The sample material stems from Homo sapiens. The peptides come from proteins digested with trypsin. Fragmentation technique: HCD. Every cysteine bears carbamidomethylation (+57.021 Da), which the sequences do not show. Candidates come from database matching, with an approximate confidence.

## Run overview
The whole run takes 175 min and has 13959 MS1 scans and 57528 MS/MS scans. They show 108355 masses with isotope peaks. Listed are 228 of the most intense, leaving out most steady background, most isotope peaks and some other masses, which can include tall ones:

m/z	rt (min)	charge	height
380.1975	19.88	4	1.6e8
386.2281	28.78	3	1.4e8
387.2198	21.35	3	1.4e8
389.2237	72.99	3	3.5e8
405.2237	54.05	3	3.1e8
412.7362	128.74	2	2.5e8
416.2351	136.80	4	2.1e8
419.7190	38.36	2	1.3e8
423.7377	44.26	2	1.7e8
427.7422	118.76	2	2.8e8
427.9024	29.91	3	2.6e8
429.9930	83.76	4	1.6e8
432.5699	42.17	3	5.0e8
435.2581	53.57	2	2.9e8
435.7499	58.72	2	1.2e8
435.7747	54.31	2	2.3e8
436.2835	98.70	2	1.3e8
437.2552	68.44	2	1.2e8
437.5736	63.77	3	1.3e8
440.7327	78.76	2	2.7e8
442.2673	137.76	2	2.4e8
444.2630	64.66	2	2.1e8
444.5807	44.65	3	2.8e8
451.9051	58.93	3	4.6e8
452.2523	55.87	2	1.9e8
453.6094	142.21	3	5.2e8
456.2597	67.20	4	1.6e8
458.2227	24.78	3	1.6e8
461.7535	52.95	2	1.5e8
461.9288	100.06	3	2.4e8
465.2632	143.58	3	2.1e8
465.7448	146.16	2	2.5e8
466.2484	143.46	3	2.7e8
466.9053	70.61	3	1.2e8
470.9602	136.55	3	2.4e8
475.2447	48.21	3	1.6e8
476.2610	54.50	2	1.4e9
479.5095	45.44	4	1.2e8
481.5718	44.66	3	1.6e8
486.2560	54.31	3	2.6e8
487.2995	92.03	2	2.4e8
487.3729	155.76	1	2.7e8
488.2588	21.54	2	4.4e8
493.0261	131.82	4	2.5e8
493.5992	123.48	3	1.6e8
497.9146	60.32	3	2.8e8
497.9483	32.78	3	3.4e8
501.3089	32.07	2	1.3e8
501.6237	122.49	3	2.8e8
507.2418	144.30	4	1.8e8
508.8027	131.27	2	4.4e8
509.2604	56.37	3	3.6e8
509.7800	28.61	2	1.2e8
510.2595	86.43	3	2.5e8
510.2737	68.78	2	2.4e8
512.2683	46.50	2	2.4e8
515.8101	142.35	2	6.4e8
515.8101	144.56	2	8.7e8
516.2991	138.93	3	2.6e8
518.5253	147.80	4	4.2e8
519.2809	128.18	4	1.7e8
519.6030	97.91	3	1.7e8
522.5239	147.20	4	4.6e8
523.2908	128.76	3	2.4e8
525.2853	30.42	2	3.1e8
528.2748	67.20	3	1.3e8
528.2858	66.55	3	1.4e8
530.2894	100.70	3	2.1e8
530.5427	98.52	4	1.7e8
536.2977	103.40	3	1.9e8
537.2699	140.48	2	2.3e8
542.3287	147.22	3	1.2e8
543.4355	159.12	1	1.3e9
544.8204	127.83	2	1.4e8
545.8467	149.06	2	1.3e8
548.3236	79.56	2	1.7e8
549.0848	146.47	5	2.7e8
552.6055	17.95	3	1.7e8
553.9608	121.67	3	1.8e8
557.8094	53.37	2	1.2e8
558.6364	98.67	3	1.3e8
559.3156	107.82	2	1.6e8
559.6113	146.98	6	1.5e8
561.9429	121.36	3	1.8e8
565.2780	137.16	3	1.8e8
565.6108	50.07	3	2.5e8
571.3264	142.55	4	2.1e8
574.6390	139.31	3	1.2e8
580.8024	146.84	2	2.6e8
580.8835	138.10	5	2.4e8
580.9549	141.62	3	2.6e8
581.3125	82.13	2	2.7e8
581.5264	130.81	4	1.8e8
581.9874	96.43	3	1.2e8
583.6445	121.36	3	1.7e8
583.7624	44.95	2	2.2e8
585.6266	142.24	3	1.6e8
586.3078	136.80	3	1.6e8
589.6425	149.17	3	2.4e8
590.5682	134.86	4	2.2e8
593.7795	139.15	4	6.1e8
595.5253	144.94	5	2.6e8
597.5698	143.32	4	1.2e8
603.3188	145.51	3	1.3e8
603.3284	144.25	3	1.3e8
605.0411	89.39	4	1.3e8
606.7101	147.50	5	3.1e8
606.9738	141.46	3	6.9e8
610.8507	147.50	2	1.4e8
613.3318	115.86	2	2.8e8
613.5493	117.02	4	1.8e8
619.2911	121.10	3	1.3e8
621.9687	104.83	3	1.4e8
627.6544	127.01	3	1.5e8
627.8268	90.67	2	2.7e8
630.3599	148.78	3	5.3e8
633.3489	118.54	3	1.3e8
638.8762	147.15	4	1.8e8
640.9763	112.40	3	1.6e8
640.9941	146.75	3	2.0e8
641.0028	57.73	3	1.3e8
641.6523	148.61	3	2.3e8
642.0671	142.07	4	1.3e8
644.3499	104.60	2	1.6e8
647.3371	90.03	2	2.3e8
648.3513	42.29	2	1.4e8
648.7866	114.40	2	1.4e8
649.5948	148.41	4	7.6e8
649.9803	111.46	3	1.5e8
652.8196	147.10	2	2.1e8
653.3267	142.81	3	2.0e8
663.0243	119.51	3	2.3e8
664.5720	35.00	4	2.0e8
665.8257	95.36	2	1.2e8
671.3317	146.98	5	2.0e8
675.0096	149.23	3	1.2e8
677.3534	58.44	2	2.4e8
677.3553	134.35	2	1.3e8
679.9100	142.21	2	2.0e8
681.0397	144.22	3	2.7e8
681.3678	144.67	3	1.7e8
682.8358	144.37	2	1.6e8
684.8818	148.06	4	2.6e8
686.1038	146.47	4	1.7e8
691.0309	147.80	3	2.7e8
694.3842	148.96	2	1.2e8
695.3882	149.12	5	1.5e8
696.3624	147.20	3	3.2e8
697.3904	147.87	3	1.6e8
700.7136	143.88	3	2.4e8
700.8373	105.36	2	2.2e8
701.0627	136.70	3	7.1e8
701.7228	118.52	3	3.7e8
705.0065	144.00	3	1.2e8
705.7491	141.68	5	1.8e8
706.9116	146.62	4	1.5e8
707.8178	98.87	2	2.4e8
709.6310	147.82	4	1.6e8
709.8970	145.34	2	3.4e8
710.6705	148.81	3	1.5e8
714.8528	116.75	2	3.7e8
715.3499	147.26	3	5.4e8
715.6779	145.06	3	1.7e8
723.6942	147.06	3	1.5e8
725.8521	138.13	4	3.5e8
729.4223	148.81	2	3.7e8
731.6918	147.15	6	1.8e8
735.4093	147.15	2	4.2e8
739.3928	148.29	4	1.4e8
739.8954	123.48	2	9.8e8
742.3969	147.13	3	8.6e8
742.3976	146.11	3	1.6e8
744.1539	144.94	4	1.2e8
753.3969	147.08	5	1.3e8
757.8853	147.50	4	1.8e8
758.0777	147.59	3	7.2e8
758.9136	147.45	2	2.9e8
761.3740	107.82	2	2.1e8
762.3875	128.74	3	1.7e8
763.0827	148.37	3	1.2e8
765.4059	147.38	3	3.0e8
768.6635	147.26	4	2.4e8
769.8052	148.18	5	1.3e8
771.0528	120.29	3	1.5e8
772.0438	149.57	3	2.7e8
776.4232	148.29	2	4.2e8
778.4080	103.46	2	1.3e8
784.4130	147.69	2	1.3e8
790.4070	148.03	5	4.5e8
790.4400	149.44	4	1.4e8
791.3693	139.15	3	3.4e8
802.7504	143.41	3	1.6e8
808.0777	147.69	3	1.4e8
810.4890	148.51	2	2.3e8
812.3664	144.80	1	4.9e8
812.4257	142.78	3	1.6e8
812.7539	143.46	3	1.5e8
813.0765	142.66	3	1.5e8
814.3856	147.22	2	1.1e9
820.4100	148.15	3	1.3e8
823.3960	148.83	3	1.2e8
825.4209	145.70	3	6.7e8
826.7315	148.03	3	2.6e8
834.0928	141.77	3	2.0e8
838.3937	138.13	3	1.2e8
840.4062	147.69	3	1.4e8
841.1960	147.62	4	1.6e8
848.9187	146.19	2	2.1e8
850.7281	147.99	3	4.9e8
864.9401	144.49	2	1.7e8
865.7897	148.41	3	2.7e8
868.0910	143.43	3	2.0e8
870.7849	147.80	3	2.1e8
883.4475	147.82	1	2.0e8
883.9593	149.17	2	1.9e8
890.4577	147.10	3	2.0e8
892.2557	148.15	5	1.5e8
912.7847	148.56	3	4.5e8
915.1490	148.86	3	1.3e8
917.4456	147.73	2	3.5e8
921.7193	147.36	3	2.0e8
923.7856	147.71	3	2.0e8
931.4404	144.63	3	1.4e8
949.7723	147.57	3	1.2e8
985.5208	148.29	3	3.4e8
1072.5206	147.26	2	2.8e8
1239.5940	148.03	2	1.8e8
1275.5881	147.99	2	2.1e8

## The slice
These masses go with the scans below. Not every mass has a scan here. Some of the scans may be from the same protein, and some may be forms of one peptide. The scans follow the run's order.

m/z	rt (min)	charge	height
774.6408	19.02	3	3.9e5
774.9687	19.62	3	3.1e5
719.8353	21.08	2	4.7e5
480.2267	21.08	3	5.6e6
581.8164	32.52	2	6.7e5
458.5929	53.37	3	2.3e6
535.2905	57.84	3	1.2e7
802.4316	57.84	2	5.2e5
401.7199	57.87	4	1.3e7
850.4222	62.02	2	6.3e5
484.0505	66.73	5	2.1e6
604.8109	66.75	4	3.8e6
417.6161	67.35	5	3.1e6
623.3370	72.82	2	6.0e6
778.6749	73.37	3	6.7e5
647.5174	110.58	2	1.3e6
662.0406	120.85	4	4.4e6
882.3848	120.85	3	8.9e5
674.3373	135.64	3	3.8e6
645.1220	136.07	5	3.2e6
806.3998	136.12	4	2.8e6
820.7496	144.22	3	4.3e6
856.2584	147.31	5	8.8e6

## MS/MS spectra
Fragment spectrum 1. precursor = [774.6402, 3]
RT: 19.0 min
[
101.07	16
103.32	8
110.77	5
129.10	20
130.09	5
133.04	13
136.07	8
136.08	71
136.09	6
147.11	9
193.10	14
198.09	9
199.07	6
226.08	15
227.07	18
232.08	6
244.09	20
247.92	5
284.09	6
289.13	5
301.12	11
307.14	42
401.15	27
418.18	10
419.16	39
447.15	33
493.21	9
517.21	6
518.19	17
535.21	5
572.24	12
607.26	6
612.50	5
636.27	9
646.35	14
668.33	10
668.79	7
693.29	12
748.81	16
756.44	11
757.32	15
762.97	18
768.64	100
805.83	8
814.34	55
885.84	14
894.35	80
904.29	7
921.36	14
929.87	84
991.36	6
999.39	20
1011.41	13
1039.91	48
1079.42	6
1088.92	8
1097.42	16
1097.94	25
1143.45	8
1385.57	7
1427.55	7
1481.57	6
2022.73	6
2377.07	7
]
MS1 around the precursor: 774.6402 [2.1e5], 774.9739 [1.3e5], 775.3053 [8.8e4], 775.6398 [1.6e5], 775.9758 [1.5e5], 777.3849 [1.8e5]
Fragment annotation: 101.07 a1 | 129.10 y1-H2O | 130.09 y1-NH3 | 133.04 imm C(cam) | 136.08 imm Y | 147.11 y1 | 226.08 b2-H2O | 227.07 b2-NH3 | 244.09 b2 | 284.09 b3-NH3 | 289.13 y2-H2O | 301.12 b3 | 307.14 y2 | 418.18 y3-H2O | 419.16 y3-NH3 | 447.15 b4-NH3 | 493.21 y4 | 517.21 b5-H2O | 518.19 b5-NH3 | 535.21 b5 | 572.24 y9++ | 607.26 y5 | 636.27 y10++ | 693.29 y11++ | 748.81 y12-NH3++ | 757.32 y12++ | 768.64 precursor-H2O+++ | 805.83 y13-NH3++ | 814.34 y13++ | 885.84 y14-NH3++ | 894.35 y14++ | 921.36 y15-NH3++ | 929.87 y15++ | 999.39 b17-H2O++ | 1011.41 y16++ | 1039.91 y17++ | 1088.92 y18-NH3++ | 1097.42 y18++ | 1143.45 y9 | 1385.57 y11
Assignment: QDGYACNQNQGRCYNGECK
Match probability: 0.99
Protein: Disintegrin and metalloproteinase domain-containing protein 23 (ADAM23, O75077)

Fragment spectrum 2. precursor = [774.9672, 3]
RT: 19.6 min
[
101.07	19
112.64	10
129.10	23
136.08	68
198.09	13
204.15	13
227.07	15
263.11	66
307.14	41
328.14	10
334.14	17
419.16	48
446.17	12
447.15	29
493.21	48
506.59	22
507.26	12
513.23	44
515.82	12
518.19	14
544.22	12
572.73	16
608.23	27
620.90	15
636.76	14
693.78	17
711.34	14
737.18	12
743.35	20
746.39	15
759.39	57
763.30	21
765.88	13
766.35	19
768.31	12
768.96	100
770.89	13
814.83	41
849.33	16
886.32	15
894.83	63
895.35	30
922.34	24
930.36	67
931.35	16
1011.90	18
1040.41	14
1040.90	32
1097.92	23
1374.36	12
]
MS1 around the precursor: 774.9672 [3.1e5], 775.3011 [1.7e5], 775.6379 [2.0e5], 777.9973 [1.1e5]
Against scan 1, the neutral mass is about 0.98 Da heavier. Recurring here: scan 1's y2 and y4. Moved by the same mass, divided by the ion's charge: that scan's y5 to 608.23, y9++ to 572.73, y10++ to 636.76, y11++ to 693.78, y13++ to 814.83.
Fragment annotation: 101.07 a1 | 129.10 y1-H2O | 136.08 imm Y | 227.07 b2-NH3 | 307.14 y2 | 419.16 y3-NH3 | 446.17 b4-H2O | 447.15 b4-NH3 | 493.21 y4 | 518.19 b5-NH3 | 544.22 y8++ | 572.73 y9++ | 608.23 y5 | 636.76 y10++ | 693.78 y11++ | 768.31 b13-NH3++ | 768.96 precursor-H2O+++ | 814.83 y13++ | 849.33 b14-H2O++ | 886.32 y14-NH3++ | 894.83 y14++ | 930.36 y15++ | 931.35 y7 | 1011.90 y16++ | 1040.41 y17++ | 1097.92 y18++
Assignment: QDGYACNQNQGRCYN(+0.98)GECK
Match probability: 0.99
Protein: Disintegrin and metalloproteinase domain-containing protein 23 (ADAM23, O75077)

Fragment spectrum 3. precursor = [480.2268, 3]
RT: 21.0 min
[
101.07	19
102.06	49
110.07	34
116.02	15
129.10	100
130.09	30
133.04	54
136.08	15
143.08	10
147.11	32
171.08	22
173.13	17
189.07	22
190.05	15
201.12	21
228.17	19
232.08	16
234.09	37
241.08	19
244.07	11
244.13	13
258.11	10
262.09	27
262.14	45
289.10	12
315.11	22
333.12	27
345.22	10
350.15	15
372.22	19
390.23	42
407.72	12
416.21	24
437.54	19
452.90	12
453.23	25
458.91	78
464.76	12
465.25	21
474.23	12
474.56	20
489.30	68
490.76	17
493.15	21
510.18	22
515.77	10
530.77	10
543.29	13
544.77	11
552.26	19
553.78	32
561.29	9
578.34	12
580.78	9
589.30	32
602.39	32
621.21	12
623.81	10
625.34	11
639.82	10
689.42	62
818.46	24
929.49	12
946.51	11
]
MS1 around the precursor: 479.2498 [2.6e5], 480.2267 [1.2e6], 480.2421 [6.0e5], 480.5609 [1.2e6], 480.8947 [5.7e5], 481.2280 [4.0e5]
Fragment annotation: 101.07 imm Q | 102.06 imm E | 129.10 y1-H2O | 130.09 y1-NH3 | 133.04 a1 | 147.11 y1 | 173.13 internal SI-CO | 201.12 internal SI | 228.17 internal VK | 232.08 internal AC | 234.09 a2 | 244.07 b2-H2O | 244.13 y2-H2O | 258.11 internal QE | 262.09 b2 | 262.14 y2 | 289.10 internal CQ | 315.11 b3-H2O | 333.12 b3 | 372.22 y3-H2O | 390.23 y3 | 464.76 y8-H2O++ | 465.25 y8-NH3++ | 489.30 y4 | 493.15 b4 | 544.77 y9-H2O++ | 553.78 y9++ | 580.78 y10-NH3++ | 589.30 y10++ | 602.39 y5 | 621.21 b5 | 639.82 y11++ | 689.42 y6 | 818.46 y7 | 929.49 y8-NH3 | 946.51 y8
Assignment: CTACQESIVKDK
Match probability: 0.99
Protein: TNF receptor-associated factor 3 (TRAF3, Q13114)

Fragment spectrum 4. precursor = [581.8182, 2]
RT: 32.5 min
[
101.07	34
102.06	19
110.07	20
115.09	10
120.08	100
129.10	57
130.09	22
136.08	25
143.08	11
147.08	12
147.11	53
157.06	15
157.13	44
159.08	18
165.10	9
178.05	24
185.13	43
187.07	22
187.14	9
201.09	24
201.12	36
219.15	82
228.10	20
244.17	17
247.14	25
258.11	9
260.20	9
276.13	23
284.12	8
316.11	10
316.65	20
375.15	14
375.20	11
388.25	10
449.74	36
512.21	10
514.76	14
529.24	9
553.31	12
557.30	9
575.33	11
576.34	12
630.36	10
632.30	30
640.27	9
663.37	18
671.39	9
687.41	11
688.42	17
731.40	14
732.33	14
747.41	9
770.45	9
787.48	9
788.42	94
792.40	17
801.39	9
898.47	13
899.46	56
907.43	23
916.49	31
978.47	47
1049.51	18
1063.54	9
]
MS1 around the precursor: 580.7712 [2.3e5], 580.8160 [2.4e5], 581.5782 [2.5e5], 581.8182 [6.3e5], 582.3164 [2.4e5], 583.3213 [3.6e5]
Fragment annotation: 101.07 imm Q | 120.08 imm F | 129.10 y1-H2O | 130.09 y1-NH3 | 147.11 y1 | 219.15 a2 | 247.14 b2 | 260.20 y2 | 375.20 b3 | 388.25 y3 | 449.74 y8-H2O++ | 630.36 y5 | 731.40 y6 | 788.42 y7 | 898.47 y8-H2O | 899.46 y8-NH3 | 916.49 y8
Assignment: VFQGTNQQIK
Match probability: 0.90
Protein: TNF receptor-associated factor 3 (TRAF3, Q13114)

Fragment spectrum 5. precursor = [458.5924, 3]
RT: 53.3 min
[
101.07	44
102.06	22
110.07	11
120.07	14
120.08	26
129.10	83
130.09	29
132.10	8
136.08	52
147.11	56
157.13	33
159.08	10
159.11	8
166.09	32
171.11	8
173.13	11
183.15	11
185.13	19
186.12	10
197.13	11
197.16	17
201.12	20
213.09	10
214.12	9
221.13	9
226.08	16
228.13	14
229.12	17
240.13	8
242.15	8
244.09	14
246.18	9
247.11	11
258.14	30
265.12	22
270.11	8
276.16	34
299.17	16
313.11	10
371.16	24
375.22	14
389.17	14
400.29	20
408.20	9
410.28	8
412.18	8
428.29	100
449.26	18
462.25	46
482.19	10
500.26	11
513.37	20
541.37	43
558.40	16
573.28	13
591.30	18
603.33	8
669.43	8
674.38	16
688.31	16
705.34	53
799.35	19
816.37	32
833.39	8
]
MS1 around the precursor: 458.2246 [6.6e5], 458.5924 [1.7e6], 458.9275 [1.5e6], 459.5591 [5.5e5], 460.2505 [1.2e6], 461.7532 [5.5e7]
Fragment annotation: 101.07 imm Q | 102.06 imm E | 129.10 y1-H2O | 130.09 y1-NH3 | 147.11 y1 | 258.14 y2-H2O | 276.16 y2 | 375.22 y3 | 400.29 a4 | 408.20 y7-H2O++ | 410.28 b4-H2O | 428.29 b4 | 462.25 y4 | 513.37 a5 | 541.37 b5 | 573.28 y5-H2O | 591.30 y5 | 669.43 b6 | 705.34 y6 | 816.37 y7-NH3
Assignment: KVSLLQNESVEK
Match probability: 0.99
Protein: TNF receptor-associated factor 3 (TRAF3, Q13114)

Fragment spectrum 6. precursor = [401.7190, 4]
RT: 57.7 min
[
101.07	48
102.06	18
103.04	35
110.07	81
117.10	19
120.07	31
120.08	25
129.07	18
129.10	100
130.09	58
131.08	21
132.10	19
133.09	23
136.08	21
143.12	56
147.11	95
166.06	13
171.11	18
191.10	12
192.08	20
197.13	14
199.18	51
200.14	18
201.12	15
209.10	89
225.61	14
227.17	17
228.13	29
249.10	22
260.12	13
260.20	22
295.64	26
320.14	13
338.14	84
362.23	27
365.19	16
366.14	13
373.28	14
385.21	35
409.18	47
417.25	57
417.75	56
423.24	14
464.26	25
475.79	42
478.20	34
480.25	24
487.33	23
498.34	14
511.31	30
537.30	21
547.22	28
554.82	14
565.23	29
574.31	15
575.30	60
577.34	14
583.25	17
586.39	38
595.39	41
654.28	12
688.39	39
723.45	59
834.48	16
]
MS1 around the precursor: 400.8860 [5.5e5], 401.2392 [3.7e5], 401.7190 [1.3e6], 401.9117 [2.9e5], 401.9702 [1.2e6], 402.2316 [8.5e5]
Fragment annotation: 101.07 imm Q | 102.06 imm E | 110.07 imm H | 129.10 y1-H2O | 130.09 y1-NH3 | 143.12 internal AV-CO | 147.11 y1 | 171.11 internal AV | 199.18 internal LL-CO | 200.14 internal VQ-CO | 209.10 b2 | 227.17 internal LL | 228.13 internal VQ | 260.20 y2 | 320.14 b3-H2O | 338.14 b3 | 362.23 y6++ | 365.19 internal VQH | 373.28 y3 | 409.18 b4 | 417.75 y7-NH3++ | 464.26 internal VQHV | 475.79 y8++ | 478.20 b5-H2O | 487.33 y4 | 511.31 y9++ | 554.82 y10++ | 565.23 b6-H2O | 583.25 b6 | 586.39 y5 | 654.28 b7 | 723.45 y6 | 834.48 y7-NH3
Assignment: AHEASSAVQHVNLLK
Match probability: 0.99
Protein: TNF receptor-associated factor 3 (TRAF3, Q13114)

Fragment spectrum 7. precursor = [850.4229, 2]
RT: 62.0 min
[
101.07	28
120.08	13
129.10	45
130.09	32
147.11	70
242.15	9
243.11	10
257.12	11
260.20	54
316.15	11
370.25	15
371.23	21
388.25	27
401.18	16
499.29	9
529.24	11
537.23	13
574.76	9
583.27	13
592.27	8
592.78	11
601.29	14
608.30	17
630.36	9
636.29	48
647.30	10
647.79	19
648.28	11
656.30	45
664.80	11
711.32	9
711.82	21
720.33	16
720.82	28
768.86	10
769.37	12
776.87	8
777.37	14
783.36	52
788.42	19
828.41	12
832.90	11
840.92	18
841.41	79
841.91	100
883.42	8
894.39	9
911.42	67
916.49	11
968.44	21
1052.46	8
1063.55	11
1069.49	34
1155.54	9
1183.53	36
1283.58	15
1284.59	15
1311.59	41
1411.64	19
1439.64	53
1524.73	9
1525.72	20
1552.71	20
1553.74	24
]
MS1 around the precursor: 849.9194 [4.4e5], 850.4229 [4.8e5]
Fragment annotation: 101.07 imm Q | 120.08 imm F | 129.10 y1-H2O | 130.09 y1-NH3 | 147.11 y1 | 242.15 internal QI | 243.11 internal NQ | 257.12 internal QQ | 260.20 y2 | 370.25 y3-H2O | 371.23 y3-NH3 | 388.25 y3 | 401.18 internal QGTN | 499.29 y4-NH3 | 537.23 b4 | 583.27 b10-H2O++ | 592.27 b10++ | 608.30 a5 | 630.36 y5 | 636.29 b5 | 647.30 b11-H2O++ | 647.79 b11-NH3++ | 656.30 b11++ | 711.32 b12-H2O++ | 711.82 b12-NH3++ | 720.33 b12++ | 776.87 b13++ | 777.37 b13++ M+1 | 783.36 b6 | 788.42 y7 | 840.92 precursor-H2O++ | 841.41 precursor-NH3++ | 841.91 precursor-NH3++ M+1 | 883.42 a7 | 894.39 b7-NH3 | 911.42 b7 | 916.49 y8 | 968.44 b8 | 1052.46 b9-NH3 | 1063.55 y9 | 1069.49 b9 | 1155.54 a10 | 1183.53 b10 | 1311.59 b11 | 1439.64 b12 | 1524.73 y13-H2O | 1525.72 y13-NH3
Assignment: RYGCVFQGTNQQIK as its M+1 isotope
Match probability: 0.99
Protein: TNF receptor-associated factor 3 (TRAF3, Q13114)

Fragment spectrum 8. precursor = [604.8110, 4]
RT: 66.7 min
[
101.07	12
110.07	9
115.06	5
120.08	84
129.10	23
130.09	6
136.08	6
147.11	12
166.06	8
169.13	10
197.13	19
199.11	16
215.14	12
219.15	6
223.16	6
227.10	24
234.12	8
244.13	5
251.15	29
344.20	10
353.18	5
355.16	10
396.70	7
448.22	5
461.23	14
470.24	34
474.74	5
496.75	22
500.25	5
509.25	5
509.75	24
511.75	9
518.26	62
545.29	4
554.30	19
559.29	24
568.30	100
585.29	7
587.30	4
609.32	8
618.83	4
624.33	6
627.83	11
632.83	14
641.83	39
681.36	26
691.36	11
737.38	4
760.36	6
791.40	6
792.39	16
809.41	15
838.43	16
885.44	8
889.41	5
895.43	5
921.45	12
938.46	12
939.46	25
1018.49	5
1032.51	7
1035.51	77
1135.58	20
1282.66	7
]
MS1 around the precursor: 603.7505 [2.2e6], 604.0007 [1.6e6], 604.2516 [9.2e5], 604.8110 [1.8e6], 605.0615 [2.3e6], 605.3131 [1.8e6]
Fragment annotation: 101.07 imm Q | 110.07 imm H | 120.08 imm F | 129.10 y1-H2O | 130.09 y1-NH3 | 136.08 imm Y | 147.11 y1 | 169.13 internal PV-CO | 197.13 internal PV | 199.11 internal TP | 223.16 a2 | 227.10 internal PE | 251.15 b2 | 344.20 internal PVF | 355.16 internal PEQ | 396.70 y7-NH3++ | 461.23 b9-H2O++ | 470.24 b9++ | 509.25 y9-H2O++ | 509.75 b10-H2O++ | 518.26 y9++ | 559.29 b11-H2O++ | 568.30 b11++ | 624.33 y5 | 632.83 b12-H2O++ | 641.83 b12++ | 681.36 y6 | 691.36 b13++ | 791.40 y7-H2O | 792.39 y7-NH3 | 809.41 y7 | 921.45 b9-H2O | 938.46 y8 | 939.46 b9 | 1035.51 y9 | 1135.58 b11 | 1282.66 b12
Assignment: LHTDRSAGTPVFVPEQGGYKEK
Match probability: 0.99
Protein: TNF receptor-associated factor 3 (TRAF3, Q13114)

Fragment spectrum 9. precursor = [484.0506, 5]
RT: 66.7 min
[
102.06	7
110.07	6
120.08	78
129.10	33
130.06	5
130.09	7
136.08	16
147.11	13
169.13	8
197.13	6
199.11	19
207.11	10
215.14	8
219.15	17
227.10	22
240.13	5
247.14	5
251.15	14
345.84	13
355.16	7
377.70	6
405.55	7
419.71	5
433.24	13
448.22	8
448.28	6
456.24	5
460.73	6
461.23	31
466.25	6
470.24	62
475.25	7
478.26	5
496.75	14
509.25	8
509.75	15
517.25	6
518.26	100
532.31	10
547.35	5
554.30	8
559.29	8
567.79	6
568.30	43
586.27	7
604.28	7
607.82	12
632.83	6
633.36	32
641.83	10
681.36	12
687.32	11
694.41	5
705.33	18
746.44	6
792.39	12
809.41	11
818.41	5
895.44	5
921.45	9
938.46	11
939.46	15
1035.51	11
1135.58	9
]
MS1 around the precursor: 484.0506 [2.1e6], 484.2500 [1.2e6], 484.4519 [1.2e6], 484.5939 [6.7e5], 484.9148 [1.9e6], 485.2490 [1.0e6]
Same neutral mass as scan 8, at another charge and at about the same time. Shared peaks include scan 8's b11++, b12++, y1, y6, y7, y8, y9 and y9++.
Fragment annotation: 102.06 imm E | 110.07 imm H | 120.08 imm F | 129.10 y1-H2O | 130.09 y1-NH3 | 136.08 imm Y | 147.11 y1 | 169.13 internal PV-CO | 197.13 internal PV | 199.11 internal TP | 219.15 internal VF-CO | 227.10 internal PE | 247.14 internal VF | 251.15 b2 | 345.84 y9+++ | 355.16 internal PEQ | 419.71 b8++ | 460.73 y8-H2O++ | 461.23 b9-H2O++ | 470.24 b9++ | 509.25 y9-H2O++ | 509.75 b10-H2O++ | 518.26 y9++ | 559.29 b11-H2O++ | 567.79 y10++ | 568.30 b11++ | 632.83 b12-H2O++ | 641.83 b12++ | 681.36 y6 | 792.39 y7-NH3 | 809.41 y7 | 818.41 y15++ | 921.45 b9-H2O | 938.46 y8 | 939.46 b9 | 1035.51 y9 | 1135.58 b11
Assignment: LHTDRSAGTPVFVPEQGGYKEK
Match probability: 0.99
Protein: TNF receptor-associated factor 3 (TRAF3, Q13114)
Further peaks fit a co-eluting peptide: RSSWSTLTVSQAK (3+, m/z 484.26): 433.24 y4 | 517.25 b4 | 532.31 y5 | 604.28 b5 | 633.36 y6 | 705.33 b6 | 746.44 y7

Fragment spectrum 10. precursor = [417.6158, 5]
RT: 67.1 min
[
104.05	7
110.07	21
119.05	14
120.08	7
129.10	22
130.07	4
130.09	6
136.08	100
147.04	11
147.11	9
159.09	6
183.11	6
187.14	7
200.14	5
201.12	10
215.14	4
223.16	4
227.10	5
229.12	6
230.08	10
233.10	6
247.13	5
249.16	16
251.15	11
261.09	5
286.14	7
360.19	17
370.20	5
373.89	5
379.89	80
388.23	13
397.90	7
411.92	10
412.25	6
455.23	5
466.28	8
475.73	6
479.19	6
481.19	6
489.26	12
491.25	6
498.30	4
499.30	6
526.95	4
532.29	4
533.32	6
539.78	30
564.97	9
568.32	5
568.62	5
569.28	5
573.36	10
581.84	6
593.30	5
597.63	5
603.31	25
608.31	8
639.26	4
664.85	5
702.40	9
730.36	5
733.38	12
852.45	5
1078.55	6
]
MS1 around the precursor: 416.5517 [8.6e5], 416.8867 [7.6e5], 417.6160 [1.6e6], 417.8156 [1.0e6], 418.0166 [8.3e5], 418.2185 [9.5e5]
Fragment annotation: 110.07 imm H | 129.10 y1-H2O | 130.09 y1-NH3 | 136.08 imm Y | 147.11 y1 | 201.12 internal LD-CO | 223.16 internal IH-CO | 227.10 internal PE | 229.12 internal LD | 230.08 internal DN | 249.16 a2 | 251.15 internal IH | 360.19 y8+++ | 466.28 y3 | 489.26 y11+++ | 491.25 y7++ | 526.95 y12+++ | 539.78 y8++ | 564.97 y13+++ | 603.31 y14+++ | 608.31 y9++ | 664.85 y10++ | 733.38 y11++ | 852.45 y6 | 1078.55 y8
Assignment: YLDNIHLHPEEEKYRK
Match probability: 0.99
Protein: UBX domain-containing protein 6 (UBXN6, Q9BZV1)

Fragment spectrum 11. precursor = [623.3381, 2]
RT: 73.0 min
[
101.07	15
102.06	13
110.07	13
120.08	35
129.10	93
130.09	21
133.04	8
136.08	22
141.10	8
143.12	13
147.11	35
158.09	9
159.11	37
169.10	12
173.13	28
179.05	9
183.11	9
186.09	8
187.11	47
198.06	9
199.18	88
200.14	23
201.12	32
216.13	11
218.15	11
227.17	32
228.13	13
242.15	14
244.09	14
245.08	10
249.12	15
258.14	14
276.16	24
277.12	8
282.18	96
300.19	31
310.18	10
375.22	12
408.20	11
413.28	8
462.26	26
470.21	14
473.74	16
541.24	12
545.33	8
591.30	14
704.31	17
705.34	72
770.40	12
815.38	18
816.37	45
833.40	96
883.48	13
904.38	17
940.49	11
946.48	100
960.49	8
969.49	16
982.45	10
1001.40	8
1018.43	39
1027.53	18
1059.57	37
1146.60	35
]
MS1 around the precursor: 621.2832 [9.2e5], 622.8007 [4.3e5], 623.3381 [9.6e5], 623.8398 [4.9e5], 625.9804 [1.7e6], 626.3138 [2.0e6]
Against scan 5, the neutral mass is about 128.09 Da lighter. The peaks in common include scan 5's y1, y2, y3, y4, y5 and y6. Moved by the same mass: scan 5's b4 to 300.19 (b3 here), b5 to 413.28 (b4 here).
Fragment annotation: 101.07 imm Q | 102.06 imm E | 129.10 y1-H2O | 130.09 y1-NH3 | 147.11 y1 | 159.11 a2 | 169.10 b2-H2O | 173.13 internal SL-CO | 183.11 internal SL-H2O | 187.11 b2 | 199.18 internal LL-CO | 201.12 internal SL | 227.17 internal LL | 242.15 internal LQ | 244.09 internal NE | 258.14 y2-H2O | 276.16 y2 | 282.18 b3-H2O | 300.19 b3 | 375.22 y3 | 408.20 y7-H2O++ | 413.28 b4 | 462.26 y4 | 591.30 y5 | 705.34 y6 | 815.38 y7-H2O | 816.37 y7-NH3 | 833.40 y7 | 946.48 y8 | 1059.57 y9 | 1146.60 y10
Assignment: VSLLQNESVEK
Match probability: 0.99
Protein: TNF receptor-associated factor 3 (TRAF3, Q13114)

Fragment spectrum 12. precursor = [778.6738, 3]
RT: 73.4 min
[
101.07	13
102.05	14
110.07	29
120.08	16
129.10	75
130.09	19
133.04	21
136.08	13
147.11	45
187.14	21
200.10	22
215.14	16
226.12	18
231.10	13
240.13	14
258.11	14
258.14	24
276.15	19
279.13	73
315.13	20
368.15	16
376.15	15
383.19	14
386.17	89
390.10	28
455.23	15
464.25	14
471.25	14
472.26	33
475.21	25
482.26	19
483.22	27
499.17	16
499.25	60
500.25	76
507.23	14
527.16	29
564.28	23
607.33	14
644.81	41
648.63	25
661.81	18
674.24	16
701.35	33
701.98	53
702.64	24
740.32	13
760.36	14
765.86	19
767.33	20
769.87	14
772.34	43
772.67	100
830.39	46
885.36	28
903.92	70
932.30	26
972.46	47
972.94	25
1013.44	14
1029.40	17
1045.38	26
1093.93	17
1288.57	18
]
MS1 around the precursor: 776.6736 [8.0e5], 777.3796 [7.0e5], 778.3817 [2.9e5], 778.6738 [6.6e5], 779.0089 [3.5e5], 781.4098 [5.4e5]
Fragment annotation: 102.05 imm E | 110.07 imm H | 120.08 imm F | 129.10 y1-H2O | 130.09 y1-NH3 | 133.04 imm C(cam) | 147.11 y1 | 258.14 y2-H2O | 276.15 y2 | 390.10 b3 | 499.17 a4 | 527.16 b4 | 564.28 y4 | 644.81 y10++ | 674.24 b5 | 701.35 y11++ | 701.98 y16+++ | 740.32 y17+++ | 765.86 y12++ | 772.34 precursor-H2O+++ | 772.67 precursor-NH3+++ | 830.39 y13++ | 885.36 b14++ | 903.92 y14++ | 932.30 b7 | 972.46 y15++ | 1045.38 b8 | 1093.93 b17++
Assignment: NDCHFEELPCVRPDCKEK as its M+1 isotope
Match probability: 0.90
Protein: TNF receptor-associated factor 3 (TRAF3, Q13114)

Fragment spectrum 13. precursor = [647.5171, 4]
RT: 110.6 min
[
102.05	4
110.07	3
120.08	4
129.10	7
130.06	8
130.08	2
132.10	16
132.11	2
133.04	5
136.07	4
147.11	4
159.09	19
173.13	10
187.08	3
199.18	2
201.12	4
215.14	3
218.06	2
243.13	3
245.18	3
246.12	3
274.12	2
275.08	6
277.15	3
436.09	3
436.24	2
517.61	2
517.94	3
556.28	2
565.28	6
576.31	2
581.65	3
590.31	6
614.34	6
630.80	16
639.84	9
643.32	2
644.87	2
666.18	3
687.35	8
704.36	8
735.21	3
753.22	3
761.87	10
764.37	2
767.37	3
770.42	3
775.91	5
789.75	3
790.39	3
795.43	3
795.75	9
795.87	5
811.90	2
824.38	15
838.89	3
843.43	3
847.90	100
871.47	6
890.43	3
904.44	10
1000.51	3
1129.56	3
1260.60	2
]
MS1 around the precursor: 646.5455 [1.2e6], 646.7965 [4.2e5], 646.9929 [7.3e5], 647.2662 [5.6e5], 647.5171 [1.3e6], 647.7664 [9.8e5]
Fragment annotation: 110.07 imm H | 130.08 y1-NH3 | 133.04 a1 | 147.11 y1 | 159.09 imm W | 275.08 internal GGC | 436.09 b3 | 436.24 y8++ | 556.28 y10-H2O++ | 565.28 y10++ | 614.34 y5 | 630.80 y11++ | 666.18 b5 | 687.35 y12++ | 735.21 b6-H2O | 753.22 b6 | 767.37 y13++ | 770.42 y7 | 795.87 y14++ | 824.38 y15++ | 871.47 y8 | 1000.51 y9 | 1129.56 y10 | 1260.60 y11
Assignment: CDCTESWGGCIMEETGVSHSRK as its M+1 isotope
Match probability: 0.99
Protein: Disintegrin and metalloproteinase domain-containing protein 23 (ADAM23, O75077)

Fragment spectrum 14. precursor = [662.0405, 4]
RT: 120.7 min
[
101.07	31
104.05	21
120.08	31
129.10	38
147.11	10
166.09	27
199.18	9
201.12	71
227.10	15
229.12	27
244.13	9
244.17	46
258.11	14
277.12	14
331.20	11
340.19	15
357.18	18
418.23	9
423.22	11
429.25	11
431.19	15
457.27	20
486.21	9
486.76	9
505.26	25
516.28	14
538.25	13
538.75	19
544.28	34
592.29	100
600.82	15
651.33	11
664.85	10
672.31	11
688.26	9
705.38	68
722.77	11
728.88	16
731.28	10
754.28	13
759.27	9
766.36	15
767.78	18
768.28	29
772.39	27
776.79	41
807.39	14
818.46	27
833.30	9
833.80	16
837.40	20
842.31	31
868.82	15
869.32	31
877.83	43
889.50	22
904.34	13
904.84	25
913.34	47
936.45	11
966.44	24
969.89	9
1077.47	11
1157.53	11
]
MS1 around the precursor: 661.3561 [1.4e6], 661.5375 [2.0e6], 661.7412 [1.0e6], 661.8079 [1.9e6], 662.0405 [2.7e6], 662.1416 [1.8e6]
Fragment annotation: 101.07 a1 | 104.05 imm M | 120.08 imm F | 129.10 y1-H2O | 147.11 y1 | 201.12 internal LS | 244.13 y5-H2O++ | 244.17 y2 | 331.20 y3 | 418.23 y4 | 505.26 y5 | 592.29 y6 | 688.26 b11-NH3++ | 705.38 y7 | 767.78 b12-H2O++ | 768.28 b12-NH3++ | 776.79 b12++ | 818.46 y8 | 833.30 b13-H2O++ | 833.80 b13-NH3++ | 842.31 b13++ | 868.82 b14-H2O++ | 869.32 b14-NH3++ | 877.83 b14++ | 889.50 y9 | 904.34 b15-H2O++ | 904.84 b15-NH3++ | 913.34 b15++ | 969.89 b16++
Assignment: QTECGHRFCESCMAALLSSSSPK as its M+2 isotope
Match probability: 0.99
Protein: TNF receptor-associated factor 3 (TRAF3, Q13114)

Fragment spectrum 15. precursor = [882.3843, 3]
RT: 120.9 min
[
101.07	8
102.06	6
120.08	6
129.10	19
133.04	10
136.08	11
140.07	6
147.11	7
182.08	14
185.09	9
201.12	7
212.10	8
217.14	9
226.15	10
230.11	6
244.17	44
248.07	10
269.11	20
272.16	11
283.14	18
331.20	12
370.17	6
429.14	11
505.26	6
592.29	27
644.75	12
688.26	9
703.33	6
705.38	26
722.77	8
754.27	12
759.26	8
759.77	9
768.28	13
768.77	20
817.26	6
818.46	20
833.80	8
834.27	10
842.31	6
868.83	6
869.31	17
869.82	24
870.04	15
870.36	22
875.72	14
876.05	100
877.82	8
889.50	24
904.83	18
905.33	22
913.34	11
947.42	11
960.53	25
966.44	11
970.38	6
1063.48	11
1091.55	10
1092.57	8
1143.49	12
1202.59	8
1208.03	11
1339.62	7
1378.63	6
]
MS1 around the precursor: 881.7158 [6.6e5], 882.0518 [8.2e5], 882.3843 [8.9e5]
Fragment annotation: 101.07 a1 | 102.06 imm E | 120.08 imm F | 129.10 y1-H2O | 133.04 imm C(cam) | 147.11 y1 | 185.09 internal SP | 201.12 internal LS | 212.10 b2-H2O | 226.15 y2-H2O | 230.11 b2 | 244.17 y2 | 248.07 internal SC | 331.20 y3 | 505.26 y5 | 592.29 y6 | 644.75 b10-NH3++ | 688.26 b11-NH3++ | 705.38 y7 | 768.28 b12-NH3++ | 768.77 b12-NH3++ M+1 | 818.46 y8 | 833.80 b13-NH3++ | 842.31 b13++ | 868.83 b14-H2O++ | 869.31 b14-NH3++ | 869.82 b14-NH3++ M+1 | 875.72 precursor-H2O+++ | 876.05 precursor-NH3+++ | 877.82 b14++ | 889.50 y9 | 904.83 b15-NH3++ | 905.33 b15-NH3++ M+1 | 913.34 b15++ | 960.53 y10
Assignment: QTECGHRFCESCMAALLSSSSPK as its M+2 isotope
Match probability: 0.90
Protein: TNF receptor-associated factor 3 (TRAF3, Q13114)

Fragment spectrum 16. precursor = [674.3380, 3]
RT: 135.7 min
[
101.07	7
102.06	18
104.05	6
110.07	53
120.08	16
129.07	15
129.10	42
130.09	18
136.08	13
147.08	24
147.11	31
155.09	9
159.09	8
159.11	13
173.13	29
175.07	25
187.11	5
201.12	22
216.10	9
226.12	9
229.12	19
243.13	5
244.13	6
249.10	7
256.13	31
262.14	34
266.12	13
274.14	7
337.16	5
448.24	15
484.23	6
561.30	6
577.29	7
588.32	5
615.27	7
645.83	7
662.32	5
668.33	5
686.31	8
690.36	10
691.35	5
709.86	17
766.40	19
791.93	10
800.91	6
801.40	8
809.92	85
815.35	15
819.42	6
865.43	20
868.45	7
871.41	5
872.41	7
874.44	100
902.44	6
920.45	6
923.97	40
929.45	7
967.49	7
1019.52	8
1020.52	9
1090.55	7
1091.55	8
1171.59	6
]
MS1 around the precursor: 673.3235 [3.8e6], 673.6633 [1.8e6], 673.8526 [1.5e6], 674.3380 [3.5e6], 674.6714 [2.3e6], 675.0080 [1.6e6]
Fragment annotation: 101.07 imm Q | 102.06 imm E | 129.10 y1-H2O | 130.09 y1-NH3 | 147.08 a2 | 147.11 y1 | 159.11 internal SV-CO | 173.13 internal SL-CO | 175.07 b2 | 187.11 internal SV | 201.12 internal SL | 229.12 internal VE | 243.13 internal EL | 244.13 y2-H2O | 256.13 b3-H2O | 262.14 y2 | 274.14 b3 | 448.24 y4 | 577.29 y5 | 588.32 y10++ | 645.83 y11++ | 668.33 precursor-H2O+++ | 690.36 y6 | 709.86 y12++ | 766.40 y13++ | 800.91 y14-H2O++ | 801.40 y7-H2O | 809.92 y14++ | 865.43 y15-H2O++ | 874.44 y15++ | 902.44 y8-H2O | 920.45 y8 | 923.97 y16++ | 967.49 y17++ | 1019.52 y9 | 1020.52 y9 M+1
Assignment: SSVESLQN(+0.98)RVTELESVDK
Match probability: 0.95
Protein: TNF receptor-associated factor 3 (TRAF3, Q13114)

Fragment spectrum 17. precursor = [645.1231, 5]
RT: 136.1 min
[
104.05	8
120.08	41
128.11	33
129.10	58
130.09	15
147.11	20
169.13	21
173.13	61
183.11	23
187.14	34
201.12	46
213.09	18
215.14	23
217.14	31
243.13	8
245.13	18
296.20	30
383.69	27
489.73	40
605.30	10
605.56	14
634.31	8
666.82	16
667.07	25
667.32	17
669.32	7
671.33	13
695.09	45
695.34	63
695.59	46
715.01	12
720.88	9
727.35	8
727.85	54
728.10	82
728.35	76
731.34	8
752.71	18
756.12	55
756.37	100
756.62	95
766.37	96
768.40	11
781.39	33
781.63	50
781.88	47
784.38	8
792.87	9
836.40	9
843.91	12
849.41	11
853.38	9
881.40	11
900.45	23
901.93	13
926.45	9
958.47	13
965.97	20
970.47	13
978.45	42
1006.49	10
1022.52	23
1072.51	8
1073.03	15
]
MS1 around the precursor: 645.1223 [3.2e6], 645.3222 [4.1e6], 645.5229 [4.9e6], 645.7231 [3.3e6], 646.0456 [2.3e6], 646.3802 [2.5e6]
Fragment annotation: 104.05 imm M | 120.08 imm F | 129.10 y1-H2O | 130.09 y1-NH3 | 147.11 y1 | 173.13 a2 | 183.11 b2-H2O | 201.12 b2 | 296.20 b3-H2O | 383.69 y7++ | 489.73 y9++ | 669.32 y6 | 766.37 y7 | 881.40 y8 | 926.45 y25+++ | 978.45 y9
Assignment: VTLMLMDQGSSRRHLGDAFKPDPNSSSFK
Match probability: 0.90
Protein: TNF receptor-associated factor 3 (TRAF3, Q13114)

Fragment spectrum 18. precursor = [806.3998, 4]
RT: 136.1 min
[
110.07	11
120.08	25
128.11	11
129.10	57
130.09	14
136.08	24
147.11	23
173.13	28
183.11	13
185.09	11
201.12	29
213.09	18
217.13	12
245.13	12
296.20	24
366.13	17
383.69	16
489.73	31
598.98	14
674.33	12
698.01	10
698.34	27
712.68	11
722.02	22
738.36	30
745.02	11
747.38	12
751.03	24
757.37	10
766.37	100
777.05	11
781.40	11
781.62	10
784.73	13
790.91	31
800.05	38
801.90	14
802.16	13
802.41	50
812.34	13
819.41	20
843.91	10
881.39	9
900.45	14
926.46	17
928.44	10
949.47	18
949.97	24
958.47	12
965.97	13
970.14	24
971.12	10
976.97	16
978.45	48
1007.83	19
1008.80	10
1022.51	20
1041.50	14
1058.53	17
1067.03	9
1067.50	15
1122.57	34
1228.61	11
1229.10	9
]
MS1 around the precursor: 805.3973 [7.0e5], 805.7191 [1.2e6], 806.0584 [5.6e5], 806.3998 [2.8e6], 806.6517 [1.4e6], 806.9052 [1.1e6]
Fragment annotation: 110.07 imm H | 120.08 imm F | 129.10 y1-H2O | 130.09 y1-NH3 | 147.11 y1 | 173.13 a2 | 183.11 b2-H2O | 185.09 internal PD-CO | 201.12 b2 | 213.09 internal PD | 245.13 internal LM | 296.20 b3-H2O | 383.69 y7++ | 489.73 y9++ | 766.37 y7 | 801.90 precursor-NH3++++ | 819.41 b22+++ | 881.39 y8 | 926.46 y25+++ | 949.47 b17++ | 949.97 b17++ M+1 | 970.14 y26+++ | 978.45 y9 | 1007.83 y27+++ | 1041.50 y28+++ | 1058.53 b19++ | 1122.57 b20++ | 1228.61 b22++
Assignment: VTLMLMDQGSSRRHLGDAFKPDPNSSSFK as its M+1 isotope
Match probability: 0.90
Protein: TNF receptor-associated factor 3 (TRAF3, Q13114)

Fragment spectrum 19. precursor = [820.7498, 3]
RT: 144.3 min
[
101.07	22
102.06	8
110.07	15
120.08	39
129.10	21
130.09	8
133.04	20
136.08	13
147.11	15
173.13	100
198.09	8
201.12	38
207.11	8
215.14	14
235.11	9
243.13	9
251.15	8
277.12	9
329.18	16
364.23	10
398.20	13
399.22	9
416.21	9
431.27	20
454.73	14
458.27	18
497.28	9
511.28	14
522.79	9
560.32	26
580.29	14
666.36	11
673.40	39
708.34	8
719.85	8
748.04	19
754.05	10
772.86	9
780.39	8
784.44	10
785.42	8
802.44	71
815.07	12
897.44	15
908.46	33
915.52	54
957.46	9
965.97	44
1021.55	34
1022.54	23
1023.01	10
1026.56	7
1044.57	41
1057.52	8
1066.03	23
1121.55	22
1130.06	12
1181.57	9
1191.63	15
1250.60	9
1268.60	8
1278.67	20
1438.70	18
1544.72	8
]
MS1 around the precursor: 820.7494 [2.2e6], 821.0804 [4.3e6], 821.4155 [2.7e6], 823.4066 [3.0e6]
Fragment annotation: 101.07 imm Q | 102.06 imm E | 110.07 imm H | 120.08 imm F | 129.10 y1-H2O | 130.09 y1-NH3 | 133.04 imm C(cam) | 147.11 y1 | 173.13 a2 | 201.12 b2 | 207.11 internal SF-CO | 215.14 internal EI-CO | 235.11 internal SF | 243.13 internal EI | 251.15 internal LH | 277.12 internal FE | 329.18 b3 | 398.20 b4-H2O | 416.21 b4 | 431.27 y3 | 454.73 b8++ | 458.27 y7++ | 511.28 b9++ | 522.79 y8++ | 560.32 y4 | 666.36 b6 | 673.40 y5 | 708.34 b12++ | 719.85 y11++ | 772.86 b13++ | 780.39 b7 | 784.44 y6-H2O | 802.44 y6 | 897.44 y14++ | 908.46 b8 | 915.52 y7 | 957.46 y15-NH3++ | 965.97 y15++ | 1021.55 b9 | 1026.56 y8-H2O | 1044.57 y8 | 1057.52 y17-NH3++ | 1066.03 y17++ | 1121.55 y18-NH3++ | 1130.06 y18++ | 1181.57 b10 | 1191.63 y9 | 1250.60 b11-H2O | 1268.60 b11 | 1278.67 y10 | 1438.70 y11 | 1544.72 b13
Assignment: SIQSLHNQICSFEIEIERQK as its M+1 isotope
Match probability: 0.99
Protein: TNF receptor-associated factor 3 (TRAF3, Q13114)

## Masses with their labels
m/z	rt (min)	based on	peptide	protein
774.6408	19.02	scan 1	QDGYACNQNQGRCYNGECK	ADAM23
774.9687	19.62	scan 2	QDGYACNQNQGRCYN(+0.98)GECK	ADAM23
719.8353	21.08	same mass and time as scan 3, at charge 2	CTACQESIVKDK	TRAF3
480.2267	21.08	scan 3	CTACQESIVKDK	TRAF3
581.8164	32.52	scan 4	VFQGTNQQIK	TRAF3
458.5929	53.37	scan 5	KVSLLQNESVEK	TRAF3
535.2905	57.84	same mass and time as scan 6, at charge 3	AHEASSAVQHVNLLK	TRAF3
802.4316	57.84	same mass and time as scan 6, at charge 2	AHEASSAVQHVNLLK	TRAF3
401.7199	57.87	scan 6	AHEASSAVQHVNLLK	TRAF3
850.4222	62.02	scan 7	RYGCVFQGTNQQIK as its M+1 isotope	TRAF3
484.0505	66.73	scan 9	LHTDRSAGTPVFVPEQGGYKEK	TRAF3
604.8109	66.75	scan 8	LHTDRSAGTPVFVPEQGGYKEK	TRAF3
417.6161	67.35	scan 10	YLDNIHLHPEEEKYRK	UBXN6
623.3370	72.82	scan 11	VSLLQNESVEK	TRAF3
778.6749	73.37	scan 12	NDCHFEELPCVRPDCKEK as its M+1 isotope	TRAF3
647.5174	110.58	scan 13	CDCTESWGGCIMEETGVSHSRK as its M+1 isotope	ADAM23
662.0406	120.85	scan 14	QTECGHRFCESCMAALLSSSSPK as its M+2 isotope	TRAF3
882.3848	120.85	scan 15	QTECGHRFCESCMAALLSSSSPK as its M+2 isotope	TRAF3
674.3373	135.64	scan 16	SSVESLQN(+0.98)RVTELESVDK	TRAF3
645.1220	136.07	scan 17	VTLMLMDQGSSRRHLGDAFKPDPNSSSFK	TRAF3
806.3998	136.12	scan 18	VTLMLMDQGSSRRHLGDAFKPDPNSSSFK as its M+1 isotope	TRAF3
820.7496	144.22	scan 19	SIQSLHNQICSFEIEIERQK as its M+1 isotope	TRAF3
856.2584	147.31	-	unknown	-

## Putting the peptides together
- Scans 1, 2 and 13: 2 peptides of Disintegrin and metalloproteinase domain-containing protein 23 (ADAM23, O75077). These scans cover residues 450-471 and 587-605 of its 832 residues.
- Scans 3, 4, 5, 6, 7, 8, 9, 11, 12, 14, 15, 16, 17, 18 and 19: 12 peptides of TNF receptor-associated factor 3 (TRAF3, Q13114). These scans cover residues 21-42, 65-99, 139-156, 236-264, 273-284, 287-306, 352-369 and 494-522 of its 568 residues.